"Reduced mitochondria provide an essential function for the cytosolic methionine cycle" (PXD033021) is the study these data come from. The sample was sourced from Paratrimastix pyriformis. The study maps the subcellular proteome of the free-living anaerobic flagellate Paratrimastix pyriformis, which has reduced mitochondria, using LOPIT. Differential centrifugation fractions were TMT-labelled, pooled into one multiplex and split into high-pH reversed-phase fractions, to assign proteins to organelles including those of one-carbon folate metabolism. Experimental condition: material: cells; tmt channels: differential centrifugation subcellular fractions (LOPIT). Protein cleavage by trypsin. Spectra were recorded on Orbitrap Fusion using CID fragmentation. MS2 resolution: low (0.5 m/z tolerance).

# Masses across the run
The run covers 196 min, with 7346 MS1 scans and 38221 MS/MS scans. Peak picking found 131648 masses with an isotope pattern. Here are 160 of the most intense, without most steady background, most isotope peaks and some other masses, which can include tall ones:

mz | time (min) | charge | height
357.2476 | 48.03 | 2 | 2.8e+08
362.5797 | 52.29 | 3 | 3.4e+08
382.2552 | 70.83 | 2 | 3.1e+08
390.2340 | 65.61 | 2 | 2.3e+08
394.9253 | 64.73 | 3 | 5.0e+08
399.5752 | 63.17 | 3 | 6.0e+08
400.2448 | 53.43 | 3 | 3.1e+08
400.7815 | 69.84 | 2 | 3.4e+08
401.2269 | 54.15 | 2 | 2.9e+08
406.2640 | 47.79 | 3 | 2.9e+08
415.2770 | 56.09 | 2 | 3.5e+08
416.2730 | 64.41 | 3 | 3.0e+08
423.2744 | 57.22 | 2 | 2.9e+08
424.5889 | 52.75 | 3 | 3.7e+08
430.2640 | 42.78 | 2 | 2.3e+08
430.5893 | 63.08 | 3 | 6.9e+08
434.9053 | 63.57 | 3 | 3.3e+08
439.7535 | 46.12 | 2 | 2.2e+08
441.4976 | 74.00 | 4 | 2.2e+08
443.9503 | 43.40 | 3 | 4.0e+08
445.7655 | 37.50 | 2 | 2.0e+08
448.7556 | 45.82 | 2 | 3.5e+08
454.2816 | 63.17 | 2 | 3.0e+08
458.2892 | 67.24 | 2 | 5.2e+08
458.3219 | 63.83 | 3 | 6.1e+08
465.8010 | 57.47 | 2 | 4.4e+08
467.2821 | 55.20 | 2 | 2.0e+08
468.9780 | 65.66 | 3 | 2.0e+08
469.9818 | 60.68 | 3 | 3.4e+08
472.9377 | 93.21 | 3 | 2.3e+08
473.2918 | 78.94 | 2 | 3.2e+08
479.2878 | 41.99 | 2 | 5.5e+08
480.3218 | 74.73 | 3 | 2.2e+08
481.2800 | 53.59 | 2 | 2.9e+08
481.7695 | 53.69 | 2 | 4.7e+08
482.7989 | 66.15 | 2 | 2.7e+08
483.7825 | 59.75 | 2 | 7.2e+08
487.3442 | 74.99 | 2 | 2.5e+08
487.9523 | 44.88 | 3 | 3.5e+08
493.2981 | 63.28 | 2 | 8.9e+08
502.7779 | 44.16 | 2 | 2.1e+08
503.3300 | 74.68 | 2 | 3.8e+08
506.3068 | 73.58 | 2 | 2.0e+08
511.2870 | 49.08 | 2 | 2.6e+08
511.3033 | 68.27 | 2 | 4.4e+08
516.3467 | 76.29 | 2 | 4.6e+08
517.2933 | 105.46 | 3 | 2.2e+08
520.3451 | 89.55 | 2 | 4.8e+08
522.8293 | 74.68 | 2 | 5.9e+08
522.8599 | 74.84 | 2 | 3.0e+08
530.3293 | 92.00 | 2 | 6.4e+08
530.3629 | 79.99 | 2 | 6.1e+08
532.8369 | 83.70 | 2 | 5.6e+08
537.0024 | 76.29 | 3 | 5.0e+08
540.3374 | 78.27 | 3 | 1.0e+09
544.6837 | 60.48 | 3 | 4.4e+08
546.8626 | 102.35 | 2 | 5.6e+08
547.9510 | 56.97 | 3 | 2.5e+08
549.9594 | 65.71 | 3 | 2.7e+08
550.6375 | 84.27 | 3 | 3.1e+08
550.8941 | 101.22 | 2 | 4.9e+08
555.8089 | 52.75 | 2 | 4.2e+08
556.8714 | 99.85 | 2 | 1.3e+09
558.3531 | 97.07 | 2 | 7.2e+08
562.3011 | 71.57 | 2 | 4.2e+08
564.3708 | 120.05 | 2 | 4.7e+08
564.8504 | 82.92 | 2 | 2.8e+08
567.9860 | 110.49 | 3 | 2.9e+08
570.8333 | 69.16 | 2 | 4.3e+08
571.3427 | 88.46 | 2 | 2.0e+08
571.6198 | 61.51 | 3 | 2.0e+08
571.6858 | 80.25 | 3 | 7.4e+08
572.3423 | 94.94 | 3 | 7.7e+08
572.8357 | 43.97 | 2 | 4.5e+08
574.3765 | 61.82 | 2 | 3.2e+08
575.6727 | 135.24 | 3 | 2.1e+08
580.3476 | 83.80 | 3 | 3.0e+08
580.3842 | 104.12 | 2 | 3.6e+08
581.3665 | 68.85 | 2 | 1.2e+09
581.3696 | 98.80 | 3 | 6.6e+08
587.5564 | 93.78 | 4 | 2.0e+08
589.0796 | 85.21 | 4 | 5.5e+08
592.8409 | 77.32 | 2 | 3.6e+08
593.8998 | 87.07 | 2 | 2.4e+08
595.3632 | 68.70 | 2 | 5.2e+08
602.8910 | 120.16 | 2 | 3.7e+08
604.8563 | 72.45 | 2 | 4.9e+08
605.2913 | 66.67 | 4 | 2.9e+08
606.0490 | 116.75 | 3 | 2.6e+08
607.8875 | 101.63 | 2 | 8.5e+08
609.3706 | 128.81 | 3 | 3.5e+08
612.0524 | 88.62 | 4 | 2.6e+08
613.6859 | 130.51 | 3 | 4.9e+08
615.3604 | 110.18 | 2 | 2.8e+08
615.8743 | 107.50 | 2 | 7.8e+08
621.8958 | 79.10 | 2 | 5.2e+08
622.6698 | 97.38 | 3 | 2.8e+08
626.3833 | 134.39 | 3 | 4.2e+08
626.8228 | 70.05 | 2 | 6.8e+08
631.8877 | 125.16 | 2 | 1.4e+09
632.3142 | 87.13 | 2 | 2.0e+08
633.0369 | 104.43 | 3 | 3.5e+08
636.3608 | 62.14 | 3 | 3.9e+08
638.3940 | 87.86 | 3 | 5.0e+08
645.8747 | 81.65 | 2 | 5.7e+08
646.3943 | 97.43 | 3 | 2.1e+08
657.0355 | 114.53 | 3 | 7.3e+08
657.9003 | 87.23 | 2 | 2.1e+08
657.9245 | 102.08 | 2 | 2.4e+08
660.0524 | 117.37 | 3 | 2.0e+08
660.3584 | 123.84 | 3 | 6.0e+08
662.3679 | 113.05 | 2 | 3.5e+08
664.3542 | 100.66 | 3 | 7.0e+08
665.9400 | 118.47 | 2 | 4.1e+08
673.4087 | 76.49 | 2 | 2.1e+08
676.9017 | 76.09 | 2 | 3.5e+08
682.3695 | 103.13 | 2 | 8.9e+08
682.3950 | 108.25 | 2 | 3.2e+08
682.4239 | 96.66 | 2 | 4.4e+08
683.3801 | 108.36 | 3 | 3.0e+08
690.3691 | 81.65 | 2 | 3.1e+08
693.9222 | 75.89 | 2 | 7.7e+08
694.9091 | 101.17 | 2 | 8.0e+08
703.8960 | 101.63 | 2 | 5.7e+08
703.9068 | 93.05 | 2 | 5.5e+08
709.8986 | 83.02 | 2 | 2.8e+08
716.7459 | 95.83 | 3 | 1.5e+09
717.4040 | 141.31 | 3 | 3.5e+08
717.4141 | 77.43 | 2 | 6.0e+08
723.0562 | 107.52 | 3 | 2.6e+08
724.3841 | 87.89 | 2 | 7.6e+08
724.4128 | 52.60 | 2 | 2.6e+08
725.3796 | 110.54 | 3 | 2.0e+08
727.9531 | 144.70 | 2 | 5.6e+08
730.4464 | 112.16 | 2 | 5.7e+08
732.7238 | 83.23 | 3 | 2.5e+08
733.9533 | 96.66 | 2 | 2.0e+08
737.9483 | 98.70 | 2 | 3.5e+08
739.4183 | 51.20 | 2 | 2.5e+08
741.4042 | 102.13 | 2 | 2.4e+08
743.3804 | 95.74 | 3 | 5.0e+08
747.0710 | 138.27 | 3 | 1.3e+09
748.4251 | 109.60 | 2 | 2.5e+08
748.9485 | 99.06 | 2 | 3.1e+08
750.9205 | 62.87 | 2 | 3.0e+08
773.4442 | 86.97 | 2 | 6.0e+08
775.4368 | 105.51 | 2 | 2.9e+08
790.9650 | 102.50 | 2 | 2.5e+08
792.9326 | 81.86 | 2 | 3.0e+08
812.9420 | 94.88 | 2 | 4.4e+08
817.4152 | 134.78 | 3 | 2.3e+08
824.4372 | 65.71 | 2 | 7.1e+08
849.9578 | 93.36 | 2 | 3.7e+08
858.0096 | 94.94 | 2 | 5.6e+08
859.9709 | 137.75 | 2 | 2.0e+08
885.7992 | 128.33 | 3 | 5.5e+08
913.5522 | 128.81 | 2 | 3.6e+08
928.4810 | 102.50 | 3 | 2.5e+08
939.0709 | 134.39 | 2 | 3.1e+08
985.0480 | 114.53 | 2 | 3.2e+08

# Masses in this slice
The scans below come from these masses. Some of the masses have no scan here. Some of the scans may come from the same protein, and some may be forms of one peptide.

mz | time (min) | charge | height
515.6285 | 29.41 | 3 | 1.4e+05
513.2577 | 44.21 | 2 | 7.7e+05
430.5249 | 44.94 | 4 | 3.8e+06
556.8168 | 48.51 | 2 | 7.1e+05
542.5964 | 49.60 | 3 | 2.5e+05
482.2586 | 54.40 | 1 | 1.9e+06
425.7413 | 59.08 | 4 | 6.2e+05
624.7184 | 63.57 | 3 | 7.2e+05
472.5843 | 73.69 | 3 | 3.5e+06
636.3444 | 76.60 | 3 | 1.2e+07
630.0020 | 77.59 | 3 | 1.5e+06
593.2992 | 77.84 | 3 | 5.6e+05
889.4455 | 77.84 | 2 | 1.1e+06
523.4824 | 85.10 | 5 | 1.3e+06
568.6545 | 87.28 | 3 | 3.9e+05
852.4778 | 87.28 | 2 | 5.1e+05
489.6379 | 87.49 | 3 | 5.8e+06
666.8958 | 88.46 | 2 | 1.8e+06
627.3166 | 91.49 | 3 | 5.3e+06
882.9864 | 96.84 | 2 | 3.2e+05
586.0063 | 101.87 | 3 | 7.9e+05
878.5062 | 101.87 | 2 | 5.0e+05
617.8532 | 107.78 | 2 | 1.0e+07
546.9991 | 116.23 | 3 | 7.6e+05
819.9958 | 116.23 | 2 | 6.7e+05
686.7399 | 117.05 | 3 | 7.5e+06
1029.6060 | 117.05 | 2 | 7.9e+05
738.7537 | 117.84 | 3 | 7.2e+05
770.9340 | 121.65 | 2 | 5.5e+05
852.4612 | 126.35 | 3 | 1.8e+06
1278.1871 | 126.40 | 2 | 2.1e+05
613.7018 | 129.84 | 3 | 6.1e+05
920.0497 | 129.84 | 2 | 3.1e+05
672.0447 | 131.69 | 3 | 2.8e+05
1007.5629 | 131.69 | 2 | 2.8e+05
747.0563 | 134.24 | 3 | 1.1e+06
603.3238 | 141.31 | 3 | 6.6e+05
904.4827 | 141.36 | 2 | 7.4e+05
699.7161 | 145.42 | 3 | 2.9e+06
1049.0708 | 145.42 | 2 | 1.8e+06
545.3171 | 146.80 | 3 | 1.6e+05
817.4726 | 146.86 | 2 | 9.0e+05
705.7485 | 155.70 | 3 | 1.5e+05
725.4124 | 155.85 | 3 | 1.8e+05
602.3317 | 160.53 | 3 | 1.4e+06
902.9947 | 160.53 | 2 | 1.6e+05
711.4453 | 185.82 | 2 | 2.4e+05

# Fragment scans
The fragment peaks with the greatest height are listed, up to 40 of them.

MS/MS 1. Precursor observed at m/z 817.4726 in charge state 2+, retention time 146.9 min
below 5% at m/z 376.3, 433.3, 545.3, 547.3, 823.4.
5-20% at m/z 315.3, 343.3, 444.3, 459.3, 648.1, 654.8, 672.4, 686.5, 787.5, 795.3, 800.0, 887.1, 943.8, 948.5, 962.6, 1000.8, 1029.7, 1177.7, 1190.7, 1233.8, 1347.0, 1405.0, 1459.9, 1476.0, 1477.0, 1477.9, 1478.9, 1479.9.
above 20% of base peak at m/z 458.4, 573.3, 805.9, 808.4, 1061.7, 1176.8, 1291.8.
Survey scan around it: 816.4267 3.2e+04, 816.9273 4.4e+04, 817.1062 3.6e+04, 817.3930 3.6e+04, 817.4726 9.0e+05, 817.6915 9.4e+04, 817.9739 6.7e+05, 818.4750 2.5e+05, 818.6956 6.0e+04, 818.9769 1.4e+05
Rank 1: [TMT6plex]-LTELEFVN[Deamidated]GIIR
Confidence in the match: almost certain, 99%
From: a variant or close relative of Uncharacterized protein (PAPYR_7484, A0ABQ8UD26)
Matched peaks: 1176.8 (b8), 458.4 (y4), 1291.8 (y11), 1061.7 (y9 or b7), 573.3 (y5 or b3), 808.4 (precursor-H2O++), 686.5 (b4), 962.6 (b6), 787.5 (a5), 343.3 (b1), 1190.7 (y10), 1347.0 (b10), 1233.8 (b9), 948.5 (y8), 1459.9 (b11), 444.3 (b2), 459.3 (y4 isotope), 1177.7 (b8 isotope), 672.4 (y6), 315.3 (a1), 545.3 (a3)

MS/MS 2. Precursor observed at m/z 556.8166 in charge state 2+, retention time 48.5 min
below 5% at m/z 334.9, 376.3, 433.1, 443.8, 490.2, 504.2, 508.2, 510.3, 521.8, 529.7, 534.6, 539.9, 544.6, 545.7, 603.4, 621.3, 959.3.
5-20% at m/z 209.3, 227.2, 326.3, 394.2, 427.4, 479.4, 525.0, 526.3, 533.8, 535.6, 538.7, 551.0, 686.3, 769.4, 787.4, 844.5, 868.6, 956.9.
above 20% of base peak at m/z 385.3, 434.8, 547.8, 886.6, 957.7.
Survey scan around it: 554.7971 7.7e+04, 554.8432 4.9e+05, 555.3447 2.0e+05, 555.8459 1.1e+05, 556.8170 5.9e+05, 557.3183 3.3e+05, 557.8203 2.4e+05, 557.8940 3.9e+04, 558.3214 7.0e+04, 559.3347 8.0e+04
Rank 1: [TMT6plex]-ANATVTVAH
Confidence in the match: almost certain, 99%
From: Bifunctional protein FolD 2 (PAPYR_3253, A0ABQ8USU7)
Matched peaks: 957.7 (b8), 547.8 (precursor-H2O++), 886.6 (b7), 227.2 (y2), 787.4 (b6), 868.6 (b7-H2O), 686.3 (b5), 769.4 (b6-H2O), 427.4 (y4), 526.3 (y5), 209.3 (y2-H2O), 326.3 (y3), 508.2 (y5-H2O)

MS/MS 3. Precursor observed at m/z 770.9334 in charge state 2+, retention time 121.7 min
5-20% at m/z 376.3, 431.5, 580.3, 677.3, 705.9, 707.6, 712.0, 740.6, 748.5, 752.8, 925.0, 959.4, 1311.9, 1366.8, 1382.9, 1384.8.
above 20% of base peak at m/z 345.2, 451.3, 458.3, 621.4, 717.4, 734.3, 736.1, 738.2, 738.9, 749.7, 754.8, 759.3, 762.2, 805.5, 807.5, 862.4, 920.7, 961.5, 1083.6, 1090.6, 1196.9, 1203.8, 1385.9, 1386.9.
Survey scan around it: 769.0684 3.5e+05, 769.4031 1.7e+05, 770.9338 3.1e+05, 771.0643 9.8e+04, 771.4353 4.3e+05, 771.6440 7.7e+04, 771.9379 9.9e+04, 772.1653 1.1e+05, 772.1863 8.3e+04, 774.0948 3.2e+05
Rank 1: [TMT6plex]-DIYLAGVEIYR
Confidence in the match: almost certain, 99%
From: Aminoacylase 1 (PAPYR_8427, A0ABQ8UAQ8)
Matched peaks: 1083.6 (y9), 762.2 (precursor-H2O++), 1196.9 (y10), 1090.6 (b8), 734.3 (b4), 345.2 (b1), 807.5 (y7), 862.4 (b6), 805.5 (b5), 621.4 (b3), 458.3 (b2), 451.3 (y3), 920.7 (y8), 1203.8 (b9), 961.5 (b7), 1366.8 (b10), 580.3 (y4)

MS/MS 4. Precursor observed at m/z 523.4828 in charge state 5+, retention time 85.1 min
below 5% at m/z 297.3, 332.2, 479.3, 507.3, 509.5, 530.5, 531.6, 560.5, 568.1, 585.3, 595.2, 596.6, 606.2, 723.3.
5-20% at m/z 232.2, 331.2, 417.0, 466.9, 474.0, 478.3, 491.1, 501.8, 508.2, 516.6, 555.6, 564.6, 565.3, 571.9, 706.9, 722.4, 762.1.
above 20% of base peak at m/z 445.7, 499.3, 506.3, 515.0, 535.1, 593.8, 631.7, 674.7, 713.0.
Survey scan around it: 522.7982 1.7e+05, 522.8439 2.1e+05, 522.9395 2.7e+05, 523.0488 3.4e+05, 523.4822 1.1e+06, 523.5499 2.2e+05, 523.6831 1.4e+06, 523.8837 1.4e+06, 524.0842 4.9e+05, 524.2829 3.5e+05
Rank 1: [TMT6plex]-RPAVGGVNPGHIHAADLEDFVGR
Confidence in the match: highly likely, 90%
From: Arsenite methyltransferase (PAPYR_6075, A0ABQ8UL97)
Matched peaks: 593.8 (b16+++), 713.0 (b19+++), 631.7 (b17+++), 674.7 (b18+++), 331.2 (y3), 478.3 (y4), 232.2 (y2), 555.6 (b15+++), 491.1 (b8++), 508.2 (b13+++), 722.4 (y6), 479.3 (y4 isotope), 723.3 (y6 isotope), 297.3 (y5++)

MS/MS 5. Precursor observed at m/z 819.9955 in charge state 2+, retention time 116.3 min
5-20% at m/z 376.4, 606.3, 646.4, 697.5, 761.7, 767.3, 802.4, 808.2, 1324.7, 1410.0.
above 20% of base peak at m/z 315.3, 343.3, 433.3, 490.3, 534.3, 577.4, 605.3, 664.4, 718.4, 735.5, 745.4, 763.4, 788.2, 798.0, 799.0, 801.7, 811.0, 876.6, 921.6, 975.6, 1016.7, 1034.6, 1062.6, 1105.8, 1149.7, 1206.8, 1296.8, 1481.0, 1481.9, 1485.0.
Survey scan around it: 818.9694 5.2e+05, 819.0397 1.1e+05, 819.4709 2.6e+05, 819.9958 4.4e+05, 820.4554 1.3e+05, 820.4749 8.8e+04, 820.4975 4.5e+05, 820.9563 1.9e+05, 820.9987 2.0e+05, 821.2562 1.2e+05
Rank 1: [TMT6plex]-IFSSVGTLATGK[TMT6plex]
Confidence in the match: almost certain, 99%
From: Uncharacterized protein (PAPYR_5406, A0ABQ8UI14)
Matched peaks: 1296.8 (y11), 876.6 (y7), 811.0 (precursor-H2O++), 605.3 (y4), 763.4 (b5), 1105.8 (b9), 534.3 (y3), 745.4 (b5-H2O), 664.4 (b4), 975.6 (y8), 921.6 (b7), 577.4 (b3), 718.4 (y5), 1149.7 (y10), 343.3 (b1), 315.3 (a1), 490.3 (b2), 433.3 (y2), 1206.8 (b10), 1034.6 (b8), 735.5 (a5), 1062.6 (y9), 1016.7 (b8-H2O), 606.3 (y4 isotope), 646.4 (b4-H2O), 376.4 (y1), 802.4 (b6-H2O or y6-NH3)

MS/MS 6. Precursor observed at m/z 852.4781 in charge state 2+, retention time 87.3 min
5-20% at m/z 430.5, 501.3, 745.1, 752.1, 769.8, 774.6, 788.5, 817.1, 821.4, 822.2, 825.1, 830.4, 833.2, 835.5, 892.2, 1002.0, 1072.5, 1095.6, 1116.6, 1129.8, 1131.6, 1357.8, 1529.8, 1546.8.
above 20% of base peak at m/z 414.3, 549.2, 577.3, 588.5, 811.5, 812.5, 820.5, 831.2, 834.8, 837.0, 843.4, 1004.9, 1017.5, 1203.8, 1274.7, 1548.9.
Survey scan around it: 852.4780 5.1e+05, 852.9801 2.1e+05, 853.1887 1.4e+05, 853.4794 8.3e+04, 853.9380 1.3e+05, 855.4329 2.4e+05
Rank 1: [TMT6plex]-SLASVSVQQVEATR
Confidence in the match: almost certain, 99%
From: Uncharacterized protein (PAPYR_3330, A0ABQ8URI2)
Matched peaks: 1017.5 (y9), 843.4 (precursor-H2O++), 1203.8 (y11), 588.5 (b4), 1274.7 (y12), 774.6 (b6), 430.5 (b2), 1529.8 (b13), 1357.8 (b11), 501.3 (b3), 1129.8 (b9), 1116.6 (y10)

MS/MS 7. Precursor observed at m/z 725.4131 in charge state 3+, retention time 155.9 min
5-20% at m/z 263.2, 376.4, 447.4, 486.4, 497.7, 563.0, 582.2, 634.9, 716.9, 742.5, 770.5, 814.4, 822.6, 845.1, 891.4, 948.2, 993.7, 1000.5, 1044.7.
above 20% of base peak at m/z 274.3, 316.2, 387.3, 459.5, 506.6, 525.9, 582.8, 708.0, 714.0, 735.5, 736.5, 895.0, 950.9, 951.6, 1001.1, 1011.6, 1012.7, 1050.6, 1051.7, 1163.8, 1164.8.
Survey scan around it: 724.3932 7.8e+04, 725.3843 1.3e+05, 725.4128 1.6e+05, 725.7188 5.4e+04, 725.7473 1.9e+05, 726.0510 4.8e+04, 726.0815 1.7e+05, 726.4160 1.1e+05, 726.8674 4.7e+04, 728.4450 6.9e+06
Rank 1: [TMT6plex]-GMFGISIDLPTAQQVLVR
Confidence in the match: highly likely, 90%
From: Uncharacterized protein (PAPYR_7484, A0ABQ8UD26)
Matched peaks: 506.6 (y9++), 895.0 (b15++), 1011.6 (y9), 708.0 (b12-H2O++), 735.5 (b5), 525.9 (b8++), 1050.6 (b8), 1163.8 (b9), 1051.7 (b8 isotope), 1164.8 (b9 isotope), 582.8 (b9++), 274.3 (y2), 387.3 (y3), 736.5 (b5 isotope), 742.5 (y6), 486.4 (y4), 563.0 (y10++), 716.9 (b12++), 822.6 (b6), 845.1 (b14++)

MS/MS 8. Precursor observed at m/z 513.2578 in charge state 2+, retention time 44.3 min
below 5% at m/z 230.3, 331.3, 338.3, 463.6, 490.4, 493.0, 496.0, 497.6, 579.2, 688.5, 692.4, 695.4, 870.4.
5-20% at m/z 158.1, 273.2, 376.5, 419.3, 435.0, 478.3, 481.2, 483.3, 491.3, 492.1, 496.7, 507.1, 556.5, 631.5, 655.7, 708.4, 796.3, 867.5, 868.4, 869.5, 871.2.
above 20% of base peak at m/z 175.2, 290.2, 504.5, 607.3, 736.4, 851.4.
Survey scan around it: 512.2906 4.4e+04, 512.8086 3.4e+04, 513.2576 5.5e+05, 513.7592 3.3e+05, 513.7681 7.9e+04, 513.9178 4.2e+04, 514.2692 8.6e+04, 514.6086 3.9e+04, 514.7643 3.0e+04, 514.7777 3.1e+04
Rank 1: unidentified

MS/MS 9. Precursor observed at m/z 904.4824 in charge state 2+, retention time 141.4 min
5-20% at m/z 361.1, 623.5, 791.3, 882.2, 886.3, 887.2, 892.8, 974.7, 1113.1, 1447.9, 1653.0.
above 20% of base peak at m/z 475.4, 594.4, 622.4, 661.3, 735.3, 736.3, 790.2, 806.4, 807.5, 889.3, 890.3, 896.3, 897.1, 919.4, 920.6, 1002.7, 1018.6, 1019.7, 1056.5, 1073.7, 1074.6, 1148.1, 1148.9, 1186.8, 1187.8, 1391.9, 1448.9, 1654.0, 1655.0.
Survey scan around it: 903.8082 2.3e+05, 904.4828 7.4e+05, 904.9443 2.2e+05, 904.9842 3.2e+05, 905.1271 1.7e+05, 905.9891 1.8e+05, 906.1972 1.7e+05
Rank 1: [TMT6plex]-MNFIALVENESVGR
Confidence in the match: almost certain, 99%
From: Splicing factor subunit (PAPYR_3070, A0ABQ8UNQ9)
Matched peaks: 622.4 (b3), 1073.7 (y10), 735.3 (b4), 1186.8 (y11), 806.4 (b5), 919.4 (b6), 1056.5 (y10-NH3), 661.3 (y6), 889.3 (y8), 1002.7 (y9), 594.4 (a3), 1018.6 (b7), 475.4 (b2), 790.2 (y7), 1447.9 (y13), 361.1 (b1), 623.5 (b3 isotope)

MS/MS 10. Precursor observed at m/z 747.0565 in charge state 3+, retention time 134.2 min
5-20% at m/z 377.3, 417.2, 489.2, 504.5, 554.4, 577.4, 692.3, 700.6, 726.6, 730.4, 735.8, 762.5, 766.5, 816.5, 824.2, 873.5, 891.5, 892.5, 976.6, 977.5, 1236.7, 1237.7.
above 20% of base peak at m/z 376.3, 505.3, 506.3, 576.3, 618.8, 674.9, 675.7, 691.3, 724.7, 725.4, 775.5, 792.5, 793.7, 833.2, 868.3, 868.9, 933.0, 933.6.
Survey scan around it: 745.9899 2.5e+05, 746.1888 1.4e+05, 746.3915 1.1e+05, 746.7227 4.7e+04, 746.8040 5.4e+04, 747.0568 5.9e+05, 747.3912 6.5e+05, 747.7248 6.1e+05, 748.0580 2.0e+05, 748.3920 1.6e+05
Rank 1: [TMT6plex]-VVC[Carbamidomethyl]DLC[Carbamidomethyl]MQLVTDAEK[TMT6plex]
Confidence in the match: almost certain, 99%
From: Saposin B-type domain-containing protein (PAPYR_2129, A0ABQ8UT80)
Matched peaks: 724.7 (b10++), 674.9 (b9++), 505.3 (y2), 792.5 (y5), 376.3 (y1), 793.7 (y5 isotope), 691.3 (y4), 576.3 (y3), 868.3 (b13++), 506.3 (y2 isotope), 891.5 (y6), 554.4 (b7++), 692.3 (y4 isotope), 377.3 (y1 isotope), 976.6 (b6), 816.5 (b5), 873.5 (y6-H2O)

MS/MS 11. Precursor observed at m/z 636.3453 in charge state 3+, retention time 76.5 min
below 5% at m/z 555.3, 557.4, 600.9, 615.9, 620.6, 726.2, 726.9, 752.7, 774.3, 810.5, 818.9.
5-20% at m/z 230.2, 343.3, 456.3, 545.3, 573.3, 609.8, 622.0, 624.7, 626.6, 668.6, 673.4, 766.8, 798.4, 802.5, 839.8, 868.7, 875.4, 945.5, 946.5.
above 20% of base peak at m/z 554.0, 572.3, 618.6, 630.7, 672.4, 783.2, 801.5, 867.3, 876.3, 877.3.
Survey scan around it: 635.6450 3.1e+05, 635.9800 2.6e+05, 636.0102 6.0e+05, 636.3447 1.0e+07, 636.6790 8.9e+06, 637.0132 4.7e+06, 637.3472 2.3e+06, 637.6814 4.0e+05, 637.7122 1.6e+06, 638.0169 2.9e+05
Rank 1: unassigned

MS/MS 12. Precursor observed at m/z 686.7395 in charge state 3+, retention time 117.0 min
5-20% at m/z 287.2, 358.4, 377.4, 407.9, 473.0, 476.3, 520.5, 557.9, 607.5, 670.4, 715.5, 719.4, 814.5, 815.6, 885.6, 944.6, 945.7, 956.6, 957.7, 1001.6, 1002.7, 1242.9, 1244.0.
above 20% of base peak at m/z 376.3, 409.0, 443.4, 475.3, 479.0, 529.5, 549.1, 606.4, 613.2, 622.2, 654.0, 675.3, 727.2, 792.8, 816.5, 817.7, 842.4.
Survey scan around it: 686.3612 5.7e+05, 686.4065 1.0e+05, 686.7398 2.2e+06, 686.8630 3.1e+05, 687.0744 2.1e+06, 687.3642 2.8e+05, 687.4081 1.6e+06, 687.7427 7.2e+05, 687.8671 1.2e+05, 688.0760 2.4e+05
Rank 1: [TMT6plex]-TADVVVAATGQPLMVK[TMT6plex]
Confidence in the match: almost certain, 99%
From: Bifunctional protein FolD 2 (PAPYR_3253, A0ABQ8USU7)
Matched peaks: 816.5 (y5), 529.5 (b9++), 409.0 (y5++), 549.1 (b10-H2O++), 817.7 (y5 isotope), 613.2 (b11-H2O++), 479.0 (b8++), 842.4 (b15++), 443.4 (b7++), 376.3 (y1), 475.3 (y2), 792.8 (b14++), 606.4 (y3), 727.2 (b13++), 956.6 (b8), 407.9 (b6++), 814.5 (b6), 885.6 (b7), 520.5 (b9-H2O++), 1001.6 (y7), 715.5 (b5), 557.9 (b10++), 957.7 (b8 isotope), 944.6 (y6), 670.4 (b12++), 719.4 (y4), 476.3 (y2 isotope), 607.5 (y3 isotope), 377.4 (y1 isotope), 473.0 (y6++)

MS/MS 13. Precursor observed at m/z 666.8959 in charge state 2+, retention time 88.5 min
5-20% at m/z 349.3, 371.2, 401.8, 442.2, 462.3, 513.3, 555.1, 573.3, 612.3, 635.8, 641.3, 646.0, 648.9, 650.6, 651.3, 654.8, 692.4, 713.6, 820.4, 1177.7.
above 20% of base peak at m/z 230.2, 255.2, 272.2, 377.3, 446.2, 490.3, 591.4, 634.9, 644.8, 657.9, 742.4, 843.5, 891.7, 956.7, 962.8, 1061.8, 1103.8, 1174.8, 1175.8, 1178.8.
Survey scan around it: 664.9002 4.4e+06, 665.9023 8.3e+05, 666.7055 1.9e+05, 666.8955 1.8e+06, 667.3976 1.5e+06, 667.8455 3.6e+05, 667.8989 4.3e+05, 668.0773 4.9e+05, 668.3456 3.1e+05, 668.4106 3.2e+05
Rank 1: [TMT6plex]-FLTTQAAVPR
Confidence in the match: almost certain, 99%
From: TmcB/TmcC TPR repeats domain-containing protein (PAPYR_1365, A0ABQ8UZF1)
Matched peaks: 956.7 (y9), 1061.8 (b8), 843.5 (y8), 657.9 (precursor-H2O++), 962.8 (b7), 377.3 (b1), 490.3 (b2), 742.4 (y7), 591.4 (b3), 891.7 (b6), 272.2 (y2), 255.2 (y2-NH3), 349.3 (a1), 820.4 (b5), 513.3 (y5), 641.3 (y6), 573.3 (b3-H2O), 692.4 (b4), 371.2 (y3), 442.2 (y4), 462.3 (a2)

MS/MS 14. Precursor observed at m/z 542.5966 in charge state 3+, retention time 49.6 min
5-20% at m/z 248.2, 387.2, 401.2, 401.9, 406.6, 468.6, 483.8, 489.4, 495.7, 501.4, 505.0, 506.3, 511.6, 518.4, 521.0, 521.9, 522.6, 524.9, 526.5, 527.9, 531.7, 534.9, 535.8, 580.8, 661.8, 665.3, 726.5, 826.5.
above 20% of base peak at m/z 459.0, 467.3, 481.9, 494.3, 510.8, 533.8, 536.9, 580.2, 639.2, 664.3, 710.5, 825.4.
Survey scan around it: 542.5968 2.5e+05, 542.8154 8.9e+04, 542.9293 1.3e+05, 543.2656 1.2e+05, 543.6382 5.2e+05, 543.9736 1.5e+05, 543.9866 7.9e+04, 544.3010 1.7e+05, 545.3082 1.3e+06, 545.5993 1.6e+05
Rank 1: [TMT6plex]-ATVYHDAGDYER
Confidence in the match: almost certain, 99%
From: protein O-GlcNAc transferase (PAPYR_3098, A0ABQ8UMS5)
Matched peaks: 459.0 (b6++), 825.4 (y7), 536.9 (precursor-H2O+++), 664.3 (b4), 710.5 (y6), 481.9 (y8++), 494.3 (b7++), 580.2 (b9++), 639.2 (y5), 467.3 (y3), 726.5 (b11++), 401.2 (b5++), 501.4 (b3), 665.3 (b4 isotope), 522.6 (b8++), 826.5 (y7 isotope), 661.8 (b10++)

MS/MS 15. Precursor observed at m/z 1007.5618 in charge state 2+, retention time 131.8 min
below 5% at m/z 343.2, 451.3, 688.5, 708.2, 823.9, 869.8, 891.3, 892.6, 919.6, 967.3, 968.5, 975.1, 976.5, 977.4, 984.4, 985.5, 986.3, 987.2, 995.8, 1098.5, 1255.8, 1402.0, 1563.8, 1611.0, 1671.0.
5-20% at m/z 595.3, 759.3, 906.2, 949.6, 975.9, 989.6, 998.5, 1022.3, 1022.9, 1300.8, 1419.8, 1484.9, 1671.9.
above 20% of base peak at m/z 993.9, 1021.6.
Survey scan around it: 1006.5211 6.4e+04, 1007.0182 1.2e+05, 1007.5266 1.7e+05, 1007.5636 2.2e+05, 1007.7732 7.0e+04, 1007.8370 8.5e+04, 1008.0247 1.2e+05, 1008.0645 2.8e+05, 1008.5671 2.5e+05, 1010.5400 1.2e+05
Rank 1: [TMT6plex]-ATQGTAFDPSTLPPLLR
Confidence in the match: highly likely, 90%
From: Uncharacterized protein (PAPYR_6965, A0ABQ8UGI2)
Matched peaks: 993.9 (y9), 1021.6 (b8), 998.5 (precursor-H2O++), 1419.8 (b12), 595.3 (y5), 1484.9 (y14), 759.3 (b6), 976.5 (y9-NH3), 688.5 (b5), 1255.8 (y11)

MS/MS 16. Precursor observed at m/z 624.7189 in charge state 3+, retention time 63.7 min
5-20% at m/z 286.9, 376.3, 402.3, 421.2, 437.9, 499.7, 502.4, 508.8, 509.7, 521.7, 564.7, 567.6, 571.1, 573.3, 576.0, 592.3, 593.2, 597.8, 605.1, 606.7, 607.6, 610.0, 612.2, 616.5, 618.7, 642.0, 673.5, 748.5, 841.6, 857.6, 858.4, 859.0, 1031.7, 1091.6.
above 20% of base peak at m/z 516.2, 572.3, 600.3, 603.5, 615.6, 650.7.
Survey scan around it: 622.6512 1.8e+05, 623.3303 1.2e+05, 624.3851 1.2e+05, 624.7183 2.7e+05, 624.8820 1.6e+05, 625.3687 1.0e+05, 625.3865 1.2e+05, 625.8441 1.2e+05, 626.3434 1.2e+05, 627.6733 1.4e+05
Rank 1: [TMT6plex]-K[TMT6plex]SEVEPATPVK[TMT6plex]
Confidence in the match: almost certain, 99%
From: Uncharacterized protein (PAPYR_5406, A0ABQ8UI14)
Matched peaks: 516.2 (b5++), 572.3 (y3), 600.3 (b7++ or y9++), 618.7 (precursor-H2O+++), 841.6 (y6), 402.3 (b3++), 673.5 (y4), 1031.7 (b5), 642.0 (b8-H2O++), 376.3 (y1), 573.3 (y3 isotope), 286.9 (y3++), 564.7 (b6++), 421.2 (y6++)

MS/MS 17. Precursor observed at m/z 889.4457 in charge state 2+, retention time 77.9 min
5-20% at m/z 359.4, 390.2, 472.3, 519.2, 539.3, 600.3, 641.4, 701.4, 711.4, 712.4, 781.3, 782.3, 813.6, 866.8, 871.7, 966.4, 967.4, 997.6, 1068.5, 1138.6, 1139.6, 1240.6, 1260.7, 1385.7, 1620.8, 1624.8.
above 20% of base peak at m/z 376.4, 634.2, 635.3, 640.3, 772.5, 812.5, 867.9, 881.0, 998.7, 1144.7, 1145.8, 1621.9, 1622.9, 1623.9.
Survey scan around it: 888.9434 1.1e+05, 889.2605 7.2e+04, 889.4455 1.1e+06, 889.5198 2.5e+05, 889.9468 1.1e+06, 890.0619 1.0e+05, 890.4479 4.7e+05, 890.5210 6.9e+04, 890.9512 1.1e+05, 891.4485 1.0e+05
Rank 1: [TMT6plex]-C[Carbamidomethyl]EDFGQTATYK[TMT6plex]
Confidence in the match: almost certain, 99%
From: Arsenite methyltransferase (PAPYR_6075, A0ABQ8UL97)
Matched peaks: 634.2 (b3), 1144.7 (y8), 635.3 (b3 isotope), 376.4 (y1), 640.3 (y3), 812.5 (y5), 711.4 (y4), 781.3 (b4), 539.3 (y2), 813.6 (y5 isotope), 519.2 (b2), 966.4 (b6), 641.4 (y3 isotope), 997.6 (y7), 1138.6 (b8), 1385.7 (b10-NH3), 390.2 (b1), 782.3 (b4 isotope), 712.4 (y4 isotope)

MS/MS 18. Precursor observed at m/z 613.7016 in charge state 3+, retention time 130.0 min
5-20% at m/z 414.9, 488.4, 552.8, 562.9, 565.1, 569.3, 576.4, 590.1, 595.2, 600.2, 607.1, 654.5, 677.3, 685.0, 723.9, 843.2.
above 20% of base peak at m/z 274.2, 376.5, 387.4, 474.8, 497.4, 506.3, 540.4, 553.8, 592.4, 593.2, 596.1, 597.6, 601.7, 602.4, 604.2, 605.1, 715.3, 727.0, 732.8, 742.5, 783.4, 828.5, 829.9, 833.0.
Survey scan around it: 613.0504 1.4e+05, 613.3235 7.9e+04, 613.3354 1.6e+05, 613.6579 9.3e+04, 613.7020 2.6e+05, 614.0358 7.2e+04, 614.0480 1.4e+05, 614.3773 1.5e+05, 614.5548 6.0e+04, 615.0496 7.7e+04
Relative to scan 7, this peptide measures about 335.13 Da lighter. Shared peaks include that scan's y2, y3, y6, y9++ and y10++. Shifted by that mass, divided by the ion's charge: that scan's b8 to 715.3 (b5 here), b9 to 828.5 (b6 here), b15++ to 727.0 (b12++ here).
Rank 1: [TMT6plex]-GISIDLPTAQQVLVR
Confidence in the match: almost certain, 99%
From: Uncharacterized protein (PAPYR_7484, A0ABQ8UD26)
Matched peaks: 506.3 (y9++), 828.5 (b6), 833.0 (b14++), 727.0 (b12++), 783.4 (b13++), 540.4 (b9-H2O++), 715.3 (b5), 742.5 (y6), 274.2 (y2), 387.4 (y3), 677.3 (b11++ or y12++), 562.9 (y10++)

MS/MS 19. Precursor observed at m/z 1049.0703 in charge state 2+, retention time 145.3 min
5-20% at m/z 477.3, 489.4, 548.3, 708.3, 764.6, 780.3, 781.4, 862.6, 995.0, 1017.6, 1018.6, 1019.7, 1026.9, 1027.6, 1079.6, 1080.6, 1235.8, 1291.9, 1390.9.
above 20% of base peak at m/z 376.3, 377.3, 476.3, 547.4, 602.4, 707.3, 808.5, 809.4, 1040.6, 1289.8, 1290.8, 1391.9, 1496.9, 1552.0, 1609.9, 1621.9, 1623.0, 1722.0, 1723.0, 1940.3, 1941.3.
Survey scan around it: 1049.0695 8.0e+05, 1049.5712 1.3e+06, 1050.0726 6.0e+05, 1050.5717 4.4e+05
Rank 1: [TMT6plex]-FVAC[Carbamidomethyl]TPLGC[Carbamidomethyl]MELLK[TMT6plex]
Confidence in the match: almost certain, 99%
From: Bifunctional protein FolD 2 (PAPYR_3253, A0ABQ8USU7)
Matched peaks: 1289.8 (y9), 808.5 (b5), 376.3 (y1), 809.4 (b5 isotope), 1723.0 (b13 isotope), 547.4 (b3), 476.3 (b2), 707.3 (b4), 1621.9 (y12), 1722.0 (b13), 602.4 (y3), 1079.6 (y7), 1018.6 (b7), 1390.9 (y10), 489.4 (y2), 1019.7 (b7 isotope), 1080.6 (y7 isotope), 862.6 (y5), 548.3 (b3 isotope), 708.3 (b4 isotope), 1235.8 (b9)

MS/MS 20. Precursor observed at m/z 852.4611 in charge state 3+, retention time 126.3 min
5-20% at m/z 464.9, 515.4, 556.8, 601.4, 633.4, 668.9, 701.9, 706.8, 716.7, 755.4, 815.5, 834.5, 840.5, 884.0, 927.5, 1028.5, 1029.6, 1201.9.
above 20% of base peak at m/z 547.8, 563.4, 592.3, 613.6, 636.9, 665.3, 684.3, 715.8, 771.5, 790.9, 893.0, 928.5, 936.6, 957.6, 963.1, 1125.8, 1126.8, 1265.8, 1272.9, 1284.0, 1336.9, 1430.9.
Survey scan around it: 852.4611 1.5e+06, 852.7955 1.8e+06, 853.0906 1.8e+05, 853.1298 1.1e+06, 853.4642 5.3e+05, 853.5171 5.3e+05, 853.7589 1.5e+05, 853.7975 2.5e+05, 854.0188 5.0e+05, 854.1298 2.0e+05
Rank 1: [TMT6plex]-LSQEAGITTAAGTPAWSAPEVLR
Confidence in the match: almost certain, 99%
From: Protein kinase domain-containing protein (PAPYR_5073, A0ABQ8UKR7)
Matched peaks: 1125.8 (y10), 715.8 (b13++), 636.9 (b11++), 613.6 (y5), 684.3 (y6), 1430.9 (b13), 771.5 (y7), 563.4 (y10++), 1284.0 (y12), 928.5 (b7), 957.6 (y8), 936.6 (b17++), 1272.9 (b11), 893.0 (b16++), 1126.8 (y10 isotope), 1029.6 (b8), 815.5 (b6), 1028.5 (y9), 1201.9 (b10)

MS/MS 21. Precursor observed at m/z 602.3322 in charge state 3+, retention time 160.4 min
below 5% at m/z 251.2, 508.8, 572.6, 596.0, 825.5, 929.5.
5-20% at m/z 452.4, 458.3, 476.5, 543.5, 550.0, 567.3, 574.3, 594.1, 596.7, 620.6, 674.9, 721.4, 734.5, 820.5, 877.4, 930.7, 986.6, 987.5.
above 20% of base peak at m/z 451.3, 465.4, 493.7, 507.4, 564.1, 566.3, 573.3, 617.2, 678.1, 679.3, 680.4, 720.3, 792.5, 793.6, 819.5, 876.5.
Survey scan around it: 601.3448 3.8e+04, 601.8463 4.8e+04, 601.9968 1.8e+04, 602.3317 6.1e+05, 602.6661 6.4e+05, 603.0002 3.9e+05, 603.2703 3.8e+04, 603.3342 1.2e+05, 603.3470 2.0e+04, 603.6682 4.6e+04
Rank 1: [TMT6plex]-IDDFVGHLLDLYR
Confidence in the match: almost certain, 99%
From: Glutathione synthetase (PAPYR_1875, A0ABQ8URH2)
Matched peaks: 507.4 (b7++), 493.7 (y8++), 679.3 (y5), 678.1 (b10++), 564.1 (b8++), 792.5 (y6), 876.5 (b6), 451.3 (y3), 573.3 (b3), 680.4 (y5 isotope), 793.6 (y6 isotope), 617.2 (y10++), 465.4 (y7++), 720.3 (b4), 819.5 (b5), 566.3 (y4), 877.4 (b6 isotope), 986.6 (y8), 820.5 (b5 isotope), 574.3 (b3 isotope), 721.4 (b4 isotope), 596.7 (precursor-H2O+++), 458.3 (b2), 452.4 (y3 isotope), 620.6 (b9++), 567.3 (y4 isotope), 734.5 (b11++), 543.5 (y9++), 929.5 (y7)

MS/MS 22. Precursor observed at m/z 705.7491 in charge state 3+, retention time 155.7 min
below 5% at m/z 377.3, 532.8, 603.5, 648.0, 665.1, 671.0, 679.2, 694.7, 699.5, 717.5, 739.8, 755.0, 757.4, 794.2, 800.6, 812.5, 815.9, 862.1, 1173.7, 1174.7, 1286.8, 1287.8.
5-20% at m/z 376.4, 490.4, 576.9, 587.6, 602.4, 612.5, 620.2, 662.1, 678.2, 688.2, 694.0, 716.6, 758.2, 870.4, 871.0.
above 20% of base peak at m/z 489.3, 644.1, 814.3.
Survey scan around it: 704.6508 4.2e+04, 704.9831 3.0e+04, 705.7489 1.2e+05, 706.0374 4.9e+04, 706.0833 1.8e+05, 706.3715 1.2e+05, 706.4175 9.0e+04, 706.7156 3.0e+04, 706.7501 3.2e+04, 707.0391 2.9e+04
Rank 1: [Acetyl]-MFK[TMT6plex]PDDPALINILK[TMT6plex]
Confidence in the match: almost certain, 99%
From: Saposin B-type domain-containing protein (PAPYR_2129, A0ABQ8UT80)
Matched peaks: 814.3 (b12++), 489.3 (y2), 644.1 (b9++), 376.4 (y1), 490.4 (y2 isotope), 587.6 (b8++), 716.6 (y4), 870.4 (b13++), 678.2 (b3), 602.4 (y3), 1173.7 (b8), 1286.8 (b9), 671.0 (y10++), 603.5 (y3 isotope), 717.5 (y4 isotope), 1174.7 (b8 isotope), 377.3 (y1 isotope), 812.5 (y5-NH3)

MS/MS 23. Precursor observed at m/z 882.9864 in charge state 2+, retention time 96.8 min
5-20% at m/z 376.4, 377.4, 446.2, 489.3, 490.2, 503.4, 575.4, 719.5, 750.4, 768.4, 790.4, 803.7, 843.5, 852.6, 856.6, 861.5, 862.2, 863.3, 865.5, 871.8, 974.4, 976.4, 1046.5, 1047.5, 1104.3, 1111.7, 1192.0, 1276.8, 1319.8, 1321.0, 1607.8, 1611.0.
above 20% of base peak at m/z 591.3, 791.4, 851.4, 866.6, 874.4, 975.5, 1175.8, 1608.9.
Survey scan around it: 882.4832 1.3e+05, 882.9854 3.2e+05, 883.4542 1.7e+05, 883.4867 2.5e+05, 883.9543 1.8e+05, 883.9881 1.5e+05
Rank 1: [TMT6plex]-TDESEALATELK[TMT6plex]
Confidence in the match: almost certain, 99%
From: Ras-related protein Rab-23 (PAPYR_172, A0ABQ8UZG0)
Matched peaks: 874.4 (precursor-H2O++), 791.4 (b5), 975.5 (b7), 376.4 (y1), 446.2 (b2), 976.4 (b7 isotope), 790.4 (y5), 575.4 (b3), 719.5 (y4), 1046.5 (b8), 1276.8 (b10), 489.3 (y2), 1319.8 (y10)

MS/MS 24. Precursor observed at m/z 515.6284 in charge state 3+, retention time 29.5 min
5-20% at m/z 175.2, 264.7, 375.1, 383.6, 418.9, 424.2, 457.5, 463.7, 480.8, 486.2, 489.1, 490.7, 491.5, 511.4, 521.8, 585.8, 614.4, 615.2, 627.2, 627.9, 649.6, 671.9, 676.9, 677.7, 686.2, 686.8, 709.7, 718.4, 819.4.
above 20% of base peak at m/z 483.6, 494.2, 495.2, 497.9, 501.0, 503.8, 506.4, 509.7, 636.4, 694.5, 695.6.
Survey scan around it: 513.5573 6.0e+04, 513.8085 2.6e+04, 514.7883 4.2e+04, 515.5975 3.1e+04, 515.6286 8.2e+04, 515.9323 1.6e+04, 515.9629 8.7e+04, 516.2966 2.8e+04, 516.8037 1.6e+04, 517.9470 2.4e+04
Rank 1: [TMT6plex]-AARPTTSQQTVR
Confidence in the match: highly likely, 95%
From: Uncharacterized protein (PAPYR_5364, A0ABQ8UMA5)
Matched peaks: 636.4 (b10++), 686.2 (b11++), 585.8 (b9++), 676.9 (b11-H2O++), 175.2 (y1), 819.4 (y7), 718.4 (y6), 375.1 (y3), 511.4 (b3-NH3), 521.8 (b8++), 264.7 (b3++)

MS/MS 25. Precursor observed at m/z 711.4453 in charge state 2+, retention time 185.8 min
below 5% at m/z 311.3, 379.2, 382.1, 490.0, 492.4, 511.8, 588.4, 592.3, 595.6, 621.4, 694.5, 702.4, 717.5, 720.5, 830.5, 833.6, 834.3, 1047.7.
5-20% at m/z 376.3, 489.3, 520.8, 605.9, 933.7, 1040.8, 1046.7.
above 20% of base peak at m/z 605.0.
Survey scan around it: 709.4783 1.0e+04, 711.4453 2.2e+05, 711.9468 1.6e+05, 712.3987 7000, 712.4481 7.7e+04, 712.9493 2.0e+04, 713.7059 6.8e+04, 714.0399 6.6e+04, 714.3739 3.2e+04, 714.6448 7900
Rank 1: no confident match

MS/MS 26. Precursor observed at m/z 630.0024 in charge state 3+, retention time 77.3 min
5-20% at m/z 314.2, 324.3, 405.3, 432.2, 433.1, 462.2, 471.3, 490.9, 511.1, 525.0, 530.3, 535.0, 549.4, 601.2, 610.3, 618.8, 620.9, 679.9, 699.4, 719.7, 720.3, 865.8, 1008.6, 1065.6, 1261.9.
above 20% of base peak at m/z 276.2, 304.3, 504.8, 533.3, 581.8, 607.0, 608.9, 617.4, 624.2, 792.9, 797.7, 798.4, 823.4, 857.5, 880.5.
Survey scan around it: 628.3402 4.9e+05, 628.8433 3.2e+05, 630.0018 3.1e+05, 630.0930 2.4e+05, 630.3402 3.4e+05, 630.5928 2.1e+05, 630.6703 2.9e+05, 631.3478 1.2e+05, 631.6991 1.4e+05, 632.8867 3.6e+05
Rank 1: [TMT6plex]-RFFEAQGPVPPEER
Confidence in the match: almost certain, 99%
From: Bifunctional protein FolD 2 (PAPYR_3253, A0ABQ8USU7)
Matched peaks: 792.9 (b12++), 581.8 (b8++), 304.3 (y2), 880.5 (y8 or b5), 504.8 (y9++ or b6++), 533.3 (b2 or b7++), 857.5 (b13++), 624.2 (precursor-H2O+++), 823.4 (y7), 1008.6 (y9 or b6), 530.3 (y4), 610.3 (y5-NH3), 433.1 (y3), 314.2 (y5++), 1065.6 (b7), 405.3 (b4++), 679.9 (b10++), 719.7 (b11-H2O++)

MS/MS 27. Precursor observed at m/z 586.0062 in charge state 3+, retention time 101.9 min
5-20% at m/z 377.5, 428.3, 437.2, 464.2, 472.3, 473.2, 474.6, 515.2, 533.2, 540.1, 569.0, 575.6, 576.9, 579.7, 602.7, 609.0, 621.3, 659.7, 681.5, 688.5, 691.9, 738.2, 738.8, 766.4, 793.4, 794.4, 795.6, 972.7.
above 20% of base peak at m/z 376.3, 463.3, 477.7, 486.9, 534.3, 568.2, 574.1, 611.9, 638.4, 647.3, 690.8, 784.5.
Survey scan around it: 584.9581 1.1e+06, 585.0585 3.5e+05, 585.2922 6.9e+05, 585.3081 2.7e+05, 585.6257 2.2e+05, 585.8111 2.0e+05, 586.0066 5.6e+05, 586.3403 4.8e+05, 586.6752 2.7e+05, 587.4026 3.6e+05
Rank 1: [TMT6plex]-APQFVTVYSASK[TMT6plex]
Confidence in the match: highly likely, 90%
From: Uncharacterized protein (PAPYR_5406, A0ABQ8UI14)
Matched peaks: 638.4 (b10-H2O++), 690.8 (b11++), 463.3 (y2), 477.7 (b7-H2O++), 376.3 (y1), 568.2 (b8++), 611.9 (b9++), 486.9 (b7++), 647.3 (b10++), 534.3 (y3), 784.5 (y5), 428.3 (b6-H2O++), 621.3 (y4), 437.2 (b6++), 972.7 (b7), 766.4 (y5-H2O), 464.2 (y2 isotope), 377.5 (y1 isotope)

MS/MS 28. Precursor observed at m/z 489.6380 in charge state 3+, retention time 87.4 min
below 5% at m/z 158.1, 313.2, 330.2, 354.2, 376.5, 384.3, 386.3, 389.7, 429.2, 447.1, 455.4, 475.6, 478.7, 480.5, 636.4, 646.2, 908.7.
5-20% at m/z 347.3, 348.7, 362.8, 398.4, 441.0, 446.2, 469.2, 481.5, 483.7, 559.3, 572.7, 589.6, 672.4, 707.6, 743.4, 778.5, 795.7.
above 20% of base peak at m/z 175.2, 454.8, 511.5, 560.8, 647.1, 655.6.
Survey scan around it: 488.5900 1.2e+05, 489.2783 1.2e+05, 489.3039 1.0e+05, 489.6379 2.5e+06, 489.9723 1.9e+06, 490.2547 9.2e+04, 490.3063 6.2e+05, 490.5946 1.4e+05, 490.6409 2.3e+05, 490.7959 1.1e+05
Rank 1: [TMT6plex]-RPGLAAILVGDR
Confidence in the match: almost certain, 99%
From: Bifunctional protein FolD 2 (PAPYR_3253, A0ABQ8USU7)
Matched peaks: 647.1 (b11++), 511.5 (b8++), 560.8 (b9++), 175.2 (y1), 454.8 (b7++), 559.3 (y5), 446.2 (y4), 398.4 (b6++), 589.6 (b10++), 347.3 (y3), 672.4 (y6), 778.5 (b6-NH3), 743.4 (y7), 795.7 (b6), 362.8 (b5++), 330.2 (y3-NH3), 636.4 (b4-NH3), 908.7 (b7), 447.1 (y4 isotope), 158.1 (y1-NH3), 429.2 (y4-NH3), 386.3 (b1)

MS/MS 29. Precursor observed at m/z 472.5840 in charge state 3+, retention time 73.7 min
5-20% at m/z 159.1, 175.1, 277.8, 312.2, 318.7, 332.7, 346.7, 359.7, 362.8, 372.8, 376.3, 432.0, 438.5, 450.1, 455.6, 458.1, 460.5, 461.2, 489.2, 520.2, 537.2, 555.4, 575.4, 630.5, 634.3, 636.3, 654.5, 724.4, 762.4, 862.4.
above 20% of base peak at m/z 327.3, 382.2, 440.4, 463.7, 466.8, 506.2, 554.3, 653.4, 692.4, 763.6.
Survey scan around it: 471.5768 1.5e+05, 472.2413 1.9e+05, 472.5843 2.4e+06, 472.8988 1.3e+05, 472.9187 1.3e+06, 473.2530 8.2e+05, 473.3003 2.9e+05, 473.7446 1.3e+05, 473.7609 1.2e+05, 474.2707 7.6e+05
Rank 1: [TMT6plex]-FEWAVNQHR
Confidence in the match: almost certain, 99%
From: Splicing factor subunit (PAPYR_3070, A0ABQ8UNQ9)
Matched peaks: 554.3 (y4), 763.6 (b4), 466.8 (precursor-H2O+++), 653.4 (y5), 440.4 (y3), 692.4 (b3), 382.2 (b4++), 327.3 (y5++), 506.2 (b2), 555.4 (y4 isotope), 312.2 (y2), 362.8 (y6++), 277.8 (y4++), 432.0 (b5++), 537.2 (y4-NH3), 455.6 (y7++), 862.4 (b5), 489.2 (b6++ or b2-NH3), 636.3 (y5-NH3), 724.4 (y6), 175.1 (y1), 654.5 (y5 isotope), 159.1 (imm(W)), 520.2 (y8++)

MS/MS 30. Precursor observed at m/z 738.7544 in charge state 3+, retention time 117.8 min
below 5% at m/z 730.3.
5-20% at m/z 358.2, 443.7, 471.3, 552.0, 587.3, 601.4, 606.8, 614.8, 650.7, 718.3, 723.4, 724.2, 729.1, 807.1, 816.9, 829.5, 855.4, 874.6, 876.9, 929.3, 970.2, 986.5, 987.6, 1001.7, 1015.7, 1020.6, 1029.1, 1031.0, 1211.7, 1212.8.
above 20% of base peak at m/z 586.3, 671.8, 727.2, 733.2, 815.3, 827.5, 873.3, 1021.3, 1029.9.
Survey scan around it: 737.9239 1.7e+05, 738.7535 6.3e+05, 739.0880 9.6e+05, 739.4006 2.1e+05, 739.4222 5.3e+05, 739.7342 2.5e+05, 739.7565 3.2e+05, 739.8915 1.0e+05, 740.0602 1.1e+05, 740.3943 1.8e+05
Rank 1: [TMT6plex]-QLDGTEIPLYLRPLSNR
Confidence in the match: highly likely, 95%
From: TmcB/TmcC TPR repeats domain-containing protein (PAPYR_1365, A0ABQ8UZF1)
Matched peaks: 815.3 (y14++ or b12++), 671.8 (y11++), 586.3 (y5 or b3), 873.3 (b6), 727.2 (y12-H2O++), 929.3 (y16++), 986.5 (b7), 358.2 (b1), 614.8 (y10++), 1211.7 (y10-NH3), 987.6 (b7 isotope), 1212.8 (y10-NH3 isotope), 1020.6 (b16++)

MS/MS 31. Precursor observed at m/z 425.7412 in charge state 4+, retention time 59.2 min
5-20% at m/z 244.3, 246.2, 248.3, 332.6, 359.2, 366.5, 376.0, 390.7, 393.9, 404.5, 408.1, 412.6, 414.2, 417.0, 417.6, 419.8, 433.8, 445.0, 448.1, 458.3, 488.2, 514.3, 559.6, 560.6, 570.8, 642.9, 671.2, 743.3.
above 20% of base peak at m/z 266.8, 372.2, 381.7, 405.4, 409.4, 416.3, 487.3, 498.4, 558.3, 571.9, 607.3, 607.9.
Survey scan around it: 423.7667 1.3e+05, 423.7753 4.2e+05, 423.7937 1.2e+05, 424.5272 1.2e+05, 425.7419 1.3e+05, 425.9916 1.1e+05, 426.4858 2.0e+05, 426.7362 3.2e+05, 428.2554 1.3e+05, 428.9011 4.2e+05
Rank 1: [TMT6plex]-RLTEHEFAAGIAR
Confidence in the match: about even, 60%
Runners-up: [TMT6plex]-RLTEHEFAAGLAR - less likely, 35%
The I/L forms fit the peaks equally well.
From: Uncharacterized protein (PAPYR_7484, A0ABQ8UD26)
Matched peaks (first sequence): 405.4 (b8+++), 381.7 (b7+++), 416.3 (y4), 498.4 (b6++), 487.3 (y5), 607.3 (b8++), 571.9 (b7++), 558.3 (y6), 433.8 (b5++), 417.6 (y8++), 448.1 (b10+++), 246.2 (y2), 642.9 (b9++), 359.2 (y3), 244.3 (y5++), 488.2 (y5 isotope)

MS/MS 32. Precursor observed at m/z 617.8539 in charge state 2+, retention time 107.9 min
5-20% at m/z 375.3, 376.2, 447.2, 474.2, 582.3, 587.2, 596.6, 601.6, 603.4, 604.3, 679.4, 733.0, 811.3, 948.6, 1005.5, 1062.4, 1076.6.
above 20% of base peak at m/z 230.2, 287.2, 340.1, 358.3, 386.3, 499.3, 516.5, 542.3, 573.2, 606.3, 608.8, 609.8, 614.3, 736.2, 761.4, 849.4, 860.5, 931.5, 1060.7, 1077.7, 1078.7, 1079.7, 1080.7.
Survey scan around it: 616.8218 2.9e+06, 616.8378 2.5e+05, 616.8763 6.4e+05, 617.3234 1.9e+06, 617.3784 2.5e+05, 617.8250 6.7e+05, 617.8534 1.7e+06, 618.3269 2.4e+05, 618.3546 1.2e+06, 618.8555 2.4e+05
Rank 1: [TMT6plex]-GVLDFVAER
Confidence in the match: almost certain, 99%
From: Uncharacterized protein (PAPYR_7484, A0ABQ8UD26)
Matched peaks: 860.5 (b6), 386.3 (b2), 761.4 (b5), 358.3 (a2), 499.3 (b3), 614.3 (b4), 287.2 (b1), 608.8 (precursor-H2O++), 931.5 (b7), 849.4 (y7), 736.2 (y6), 375.3 (y3), 474.2 (y4), 604.3 (y5-NH3), 948.6 (y8), 603.4 (y5-H2O)

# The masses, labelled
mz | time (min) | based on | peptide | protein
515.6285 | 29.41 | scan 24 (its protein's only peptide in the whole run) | [TMT6plex]-AARPTTSQQTVR | Uncharacterized protein (A0ABQ8UMA5) (rests on one peptide)
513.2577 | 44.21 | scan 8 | unknown | -
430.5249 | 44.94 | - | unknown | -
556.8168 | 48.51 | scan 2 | [TMT6plex]-ANATVTVAH | Bifunctional protein FolD 2 (A0ABQ8USU7)
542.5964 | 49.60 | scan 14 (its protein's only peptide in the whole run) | [TMT6plex]-ATVYHDAGDYER | protein O-GlcNAc transferase (A0ABQ8UMS5) (rests on one peptide)
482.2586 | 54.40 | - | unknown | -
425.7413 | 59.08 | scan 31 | [TMT6plex]-RLTEHEFAAGIAR (I or L uncertain) | Uncharacterized protein (A0ABQ8UD26)
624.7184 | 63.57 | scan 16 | [TMT6plex]-K[TMT6plex]SEVEPATPVK[TMT6plex] | Uncharacterized protein (A0ABQ8UI14)
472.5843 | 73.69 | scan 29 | [TMT6plex]-FEWAVNQHR | Splicing factor subunit (A0ABQ8UNQ9)
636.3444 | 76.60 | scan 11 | unknown | -
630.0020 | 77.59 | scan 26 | [TMT6plex]-RFFEAQGPVPPEER | Bifunctional protein FolD 2 (A0ABQ8USU7)
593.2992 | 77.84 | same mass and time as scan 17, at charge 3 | [TMT6plex]-C[Carbamidomethyl]EDFGQTATYK[TMT6plex] | Arsenite methyltransferase (A0ABQ8UL97)
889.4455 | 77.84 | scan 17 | [TMT6plex]-C[Carbamidomethyl]EDFGQTATYK[TMT6plex] | Arsenite methyltransferase (A0ABQ8UL97)
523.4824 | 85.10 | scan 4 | [TMT6plex]-RPAVGGVNPGHIHAADLEDFVGR | Arsenite methyltransferase (A0ABQ8UL97)
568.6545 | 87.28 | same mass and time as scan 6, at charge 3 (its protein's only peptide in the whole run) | [TMT6plex]-SLASVSVQQVEATR | Uncharacterized protein (A0ABQ8URI2) (rests on one peptide)
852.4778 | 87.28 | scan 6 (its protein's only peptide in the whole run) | [TMT6plex]-SLASVSVQQVEATR | Uncharacterized protein (A0ABQ8URI2) (rests on one peptide)
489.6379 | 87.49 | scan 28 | [TMT6plex]-RPGLAAILVGDR | Bifunctional protein FolD 2 (A0ABQ8USU7)
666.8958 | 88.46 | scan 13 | [TMT6plex]-FLTTQAAVPR | TmcB/TmcC TPR repeats domain-containing protein (A0ABQ8UZF1)
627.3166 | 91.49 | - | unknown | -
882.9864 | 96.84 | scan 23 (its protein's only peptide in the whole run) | [TMT6plex]-TDESEALATELK[TMT6plex] | Ras-related protein Rab-23 (A0ABQ8UZG0) (rests on one peptide)
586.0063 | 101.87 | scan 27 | [TMT6plex]-APQFVTVYSASK[TMT6plex] | Uncharacterized protein (A0ABQ8UI14)
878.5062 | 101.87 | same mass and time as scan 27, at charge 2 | [TMT6plex]-APQFVTVYSASK[TMT6plex] | Uncharacterized protein (A0ABQ8UI14)
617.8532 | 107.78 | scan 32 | [TMT6plex]-GVLDFVAER | Uncharacterized protein (A0ABQ8UD26)
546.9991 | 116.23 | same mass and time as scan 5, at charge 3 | [TMT6plex]-IFSSVGTLATGK[TMT6plex] | Uncharacterized protein (A0ABQ8UI14)
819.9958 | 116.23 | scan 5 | [TMT6plex]-IFSSVGTLATGK[TMT6plex] | Uncharacterized protein (A0ABQ8UI14)
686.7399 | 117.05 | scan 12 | [TMT6plex]-TADVVVAATGQPLMVK[TMT6plex] | Bifunctional protein FolD 2 (A0ABQ8USU7)
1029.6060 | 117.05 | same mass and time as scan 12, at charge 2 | [TMT6plex]-TADVVVAATGQPLMVK[TMT6plex] | Bifunctional protein FolD 2 (A0ABQ8USU7)
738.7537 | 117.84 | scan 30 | [TMT6plex]-QLDGTEIPLYLRPLSNR | TmcB/TmcC TPR repeats domain-containing protein (A0ABQ8UZF1)
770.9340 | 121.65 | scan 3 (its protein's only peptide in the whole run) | [TMT6plex]-DIYLAGVEIYR | Aminoacylase 1 (A0ABQ8UAQ8) (rests on one peptide)
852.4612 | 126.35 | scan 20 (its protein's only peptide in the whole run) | [TMT6plex]-LSQEAGITTAAGTPAWSAPEVLR | Protein kinase domain-containing protein (A0ABQ8UKR7) (rests on one peptide)
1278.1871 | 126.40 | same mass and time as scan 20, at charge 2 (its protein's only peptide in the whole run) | [TMT6plex]-LSQEAGITTAAGTPAWSAPEVLR | Protein kinase domain-containing protein (A0ABQ8UKR7) (rests on one peptide)
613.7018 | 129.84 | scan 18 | [TMT6plex]-GISIDLPTAQQVLVR | Uncharacterized protein (A0ABQ8UD26)
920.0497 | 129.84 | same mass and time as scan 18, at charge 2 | [TMT6plex]-GISIDLPTAQQVLVR | Uncharacterized protein (A0ABQ8UD26)
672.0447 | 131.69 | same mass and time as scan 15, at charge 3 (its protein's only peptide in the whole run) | [TMT6plex]-ATQGTAFDPSTLPPLLR | Uncharacterized protein (A0ABQ8UGI2) (rests on one peptide)
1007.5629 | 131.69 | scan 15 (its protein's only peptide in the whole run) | [TMT6plex]-ATQGTAFDPSTLPPLLR | Uncharacterized protein (A0ABQ8UGI2) (rests on one peptide)
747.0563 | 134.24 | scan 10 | [TMT6plex]-VVC[Carbamidomethyl]DLC[Carbamidomethyl]MQLVTDAEK[TMT6plex] | Saposin B-type domain-containing protein (A0ABQ8UT80)
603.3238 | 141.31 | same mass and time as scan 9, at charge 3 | [TMT6plex]-MNFIALVENESVGR | Splicing factor subunit (A0ABQ8UNQ9)
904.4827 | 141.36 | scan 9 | [TMT6plex]-MNFIALVENESVGR | Splicing factor subunit (A0ABQ8UNQ9)
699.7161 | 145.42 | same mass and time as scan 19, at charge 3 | [TMT6plex]-FVAC[Carbamidomethyl]TPLGC[Carbamidomethyl]MELLK[TMT6plex] | Bifunctional protein FolD 2 (A0ABQ8USU7)
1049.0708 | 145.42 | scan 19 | [TMT6plex]-FVAC[Carbamidomethyl]TPLGC[Carbamidomethyl]MELLK[TMT6plex] | Bifunctional protein FolD 2 (A0ABQ8USU7)
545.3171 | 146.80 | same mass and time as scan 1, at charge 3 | [TMT6plex]-LTELEFVN[Deamidated]GIIR | a variant or close relative of Uncharacterized protein (A0ABQ8UD26)
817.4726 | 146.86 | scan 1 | [TMT6plex]-LTELEFVN[Deamidated]GIIR | a variant or close relative of Uncharacterized protein (A0ABQ8UD26)
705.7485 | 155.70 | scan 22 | [Acetyl]-MFK[TMT6plex]PDDPALINILK[TMT6plex] | Saposin B-type domain-containing protein (A0ABQ8UT80)
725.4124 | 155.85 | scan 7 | [TMT6plex]-GMFGISIDLPTAQQVLVR | Uncharacterized protein (A0ABQ8UD26)
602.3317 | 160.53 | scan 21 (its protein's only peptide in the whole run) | [TMT6plex]-IDDFVGHLLDLYR | Glutathione synthetase (A0ABQ8URH2) (rests on one peptide)
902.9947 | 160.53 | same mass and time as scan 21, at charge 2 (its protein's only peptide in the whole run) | [TMT6plex]-IDDFVGHLLDLYR | Glutathione synthetase (A0ABQ8URH2) (rests on one peptide)
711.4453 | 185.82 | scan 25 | unknown | -

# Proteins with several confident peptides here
- Scans 1, 7, 18, 31 and 32: 5 peptides of Uncharacterized protein (PAPYR_7484, A0ABQ8UD26) or of its close relatives.
- Scans 2, 12, 19, 26 and 28: 5 peptides of Bifunctional protein FolD 2 (PAPYR_3253, A0ABQ8USU7). These scans cover residues 43-54, 150-163, 194-202, 214-229 and 299-312 of its 336 residues.
- Scans 4 and 17: 2 peptides of Arsenite methyltransferase (PAPYR_6075, A0ABQ8UL97). These scans cover residues 273-283 and 657-679 of its 724 residues.
- Scans 5, 16 and 27: 3 peptides of Uncharacterized protein (PAPYR_5406, A0ABQ8UI14). These scans cover residues 252-262, 275-286 and 307-318 of its 403 residues.
- Scans 9 and 29: 2 peptides of Splicing factor subunit (PAPYR_3070, A0ABQ8UNQ9). These scans cover residues 26-34 and 47-60 of its 82 residues.
- Scans 10 and 22: 2 peptides of Saposin B-type domain-containing protein (PAPYR_2129, A0ABQ8UT80). These scans cover residues 1-14 and 563-577 of its 703 residues.
- Scans 13 and 30: 2 peptides of TmcB/TmcC TPR repeats domain-containing protein (PAPYR_1365, A0ABQ8UZF1). These scans cover residues 601-617 and 1793-1802 of its 1833 residues.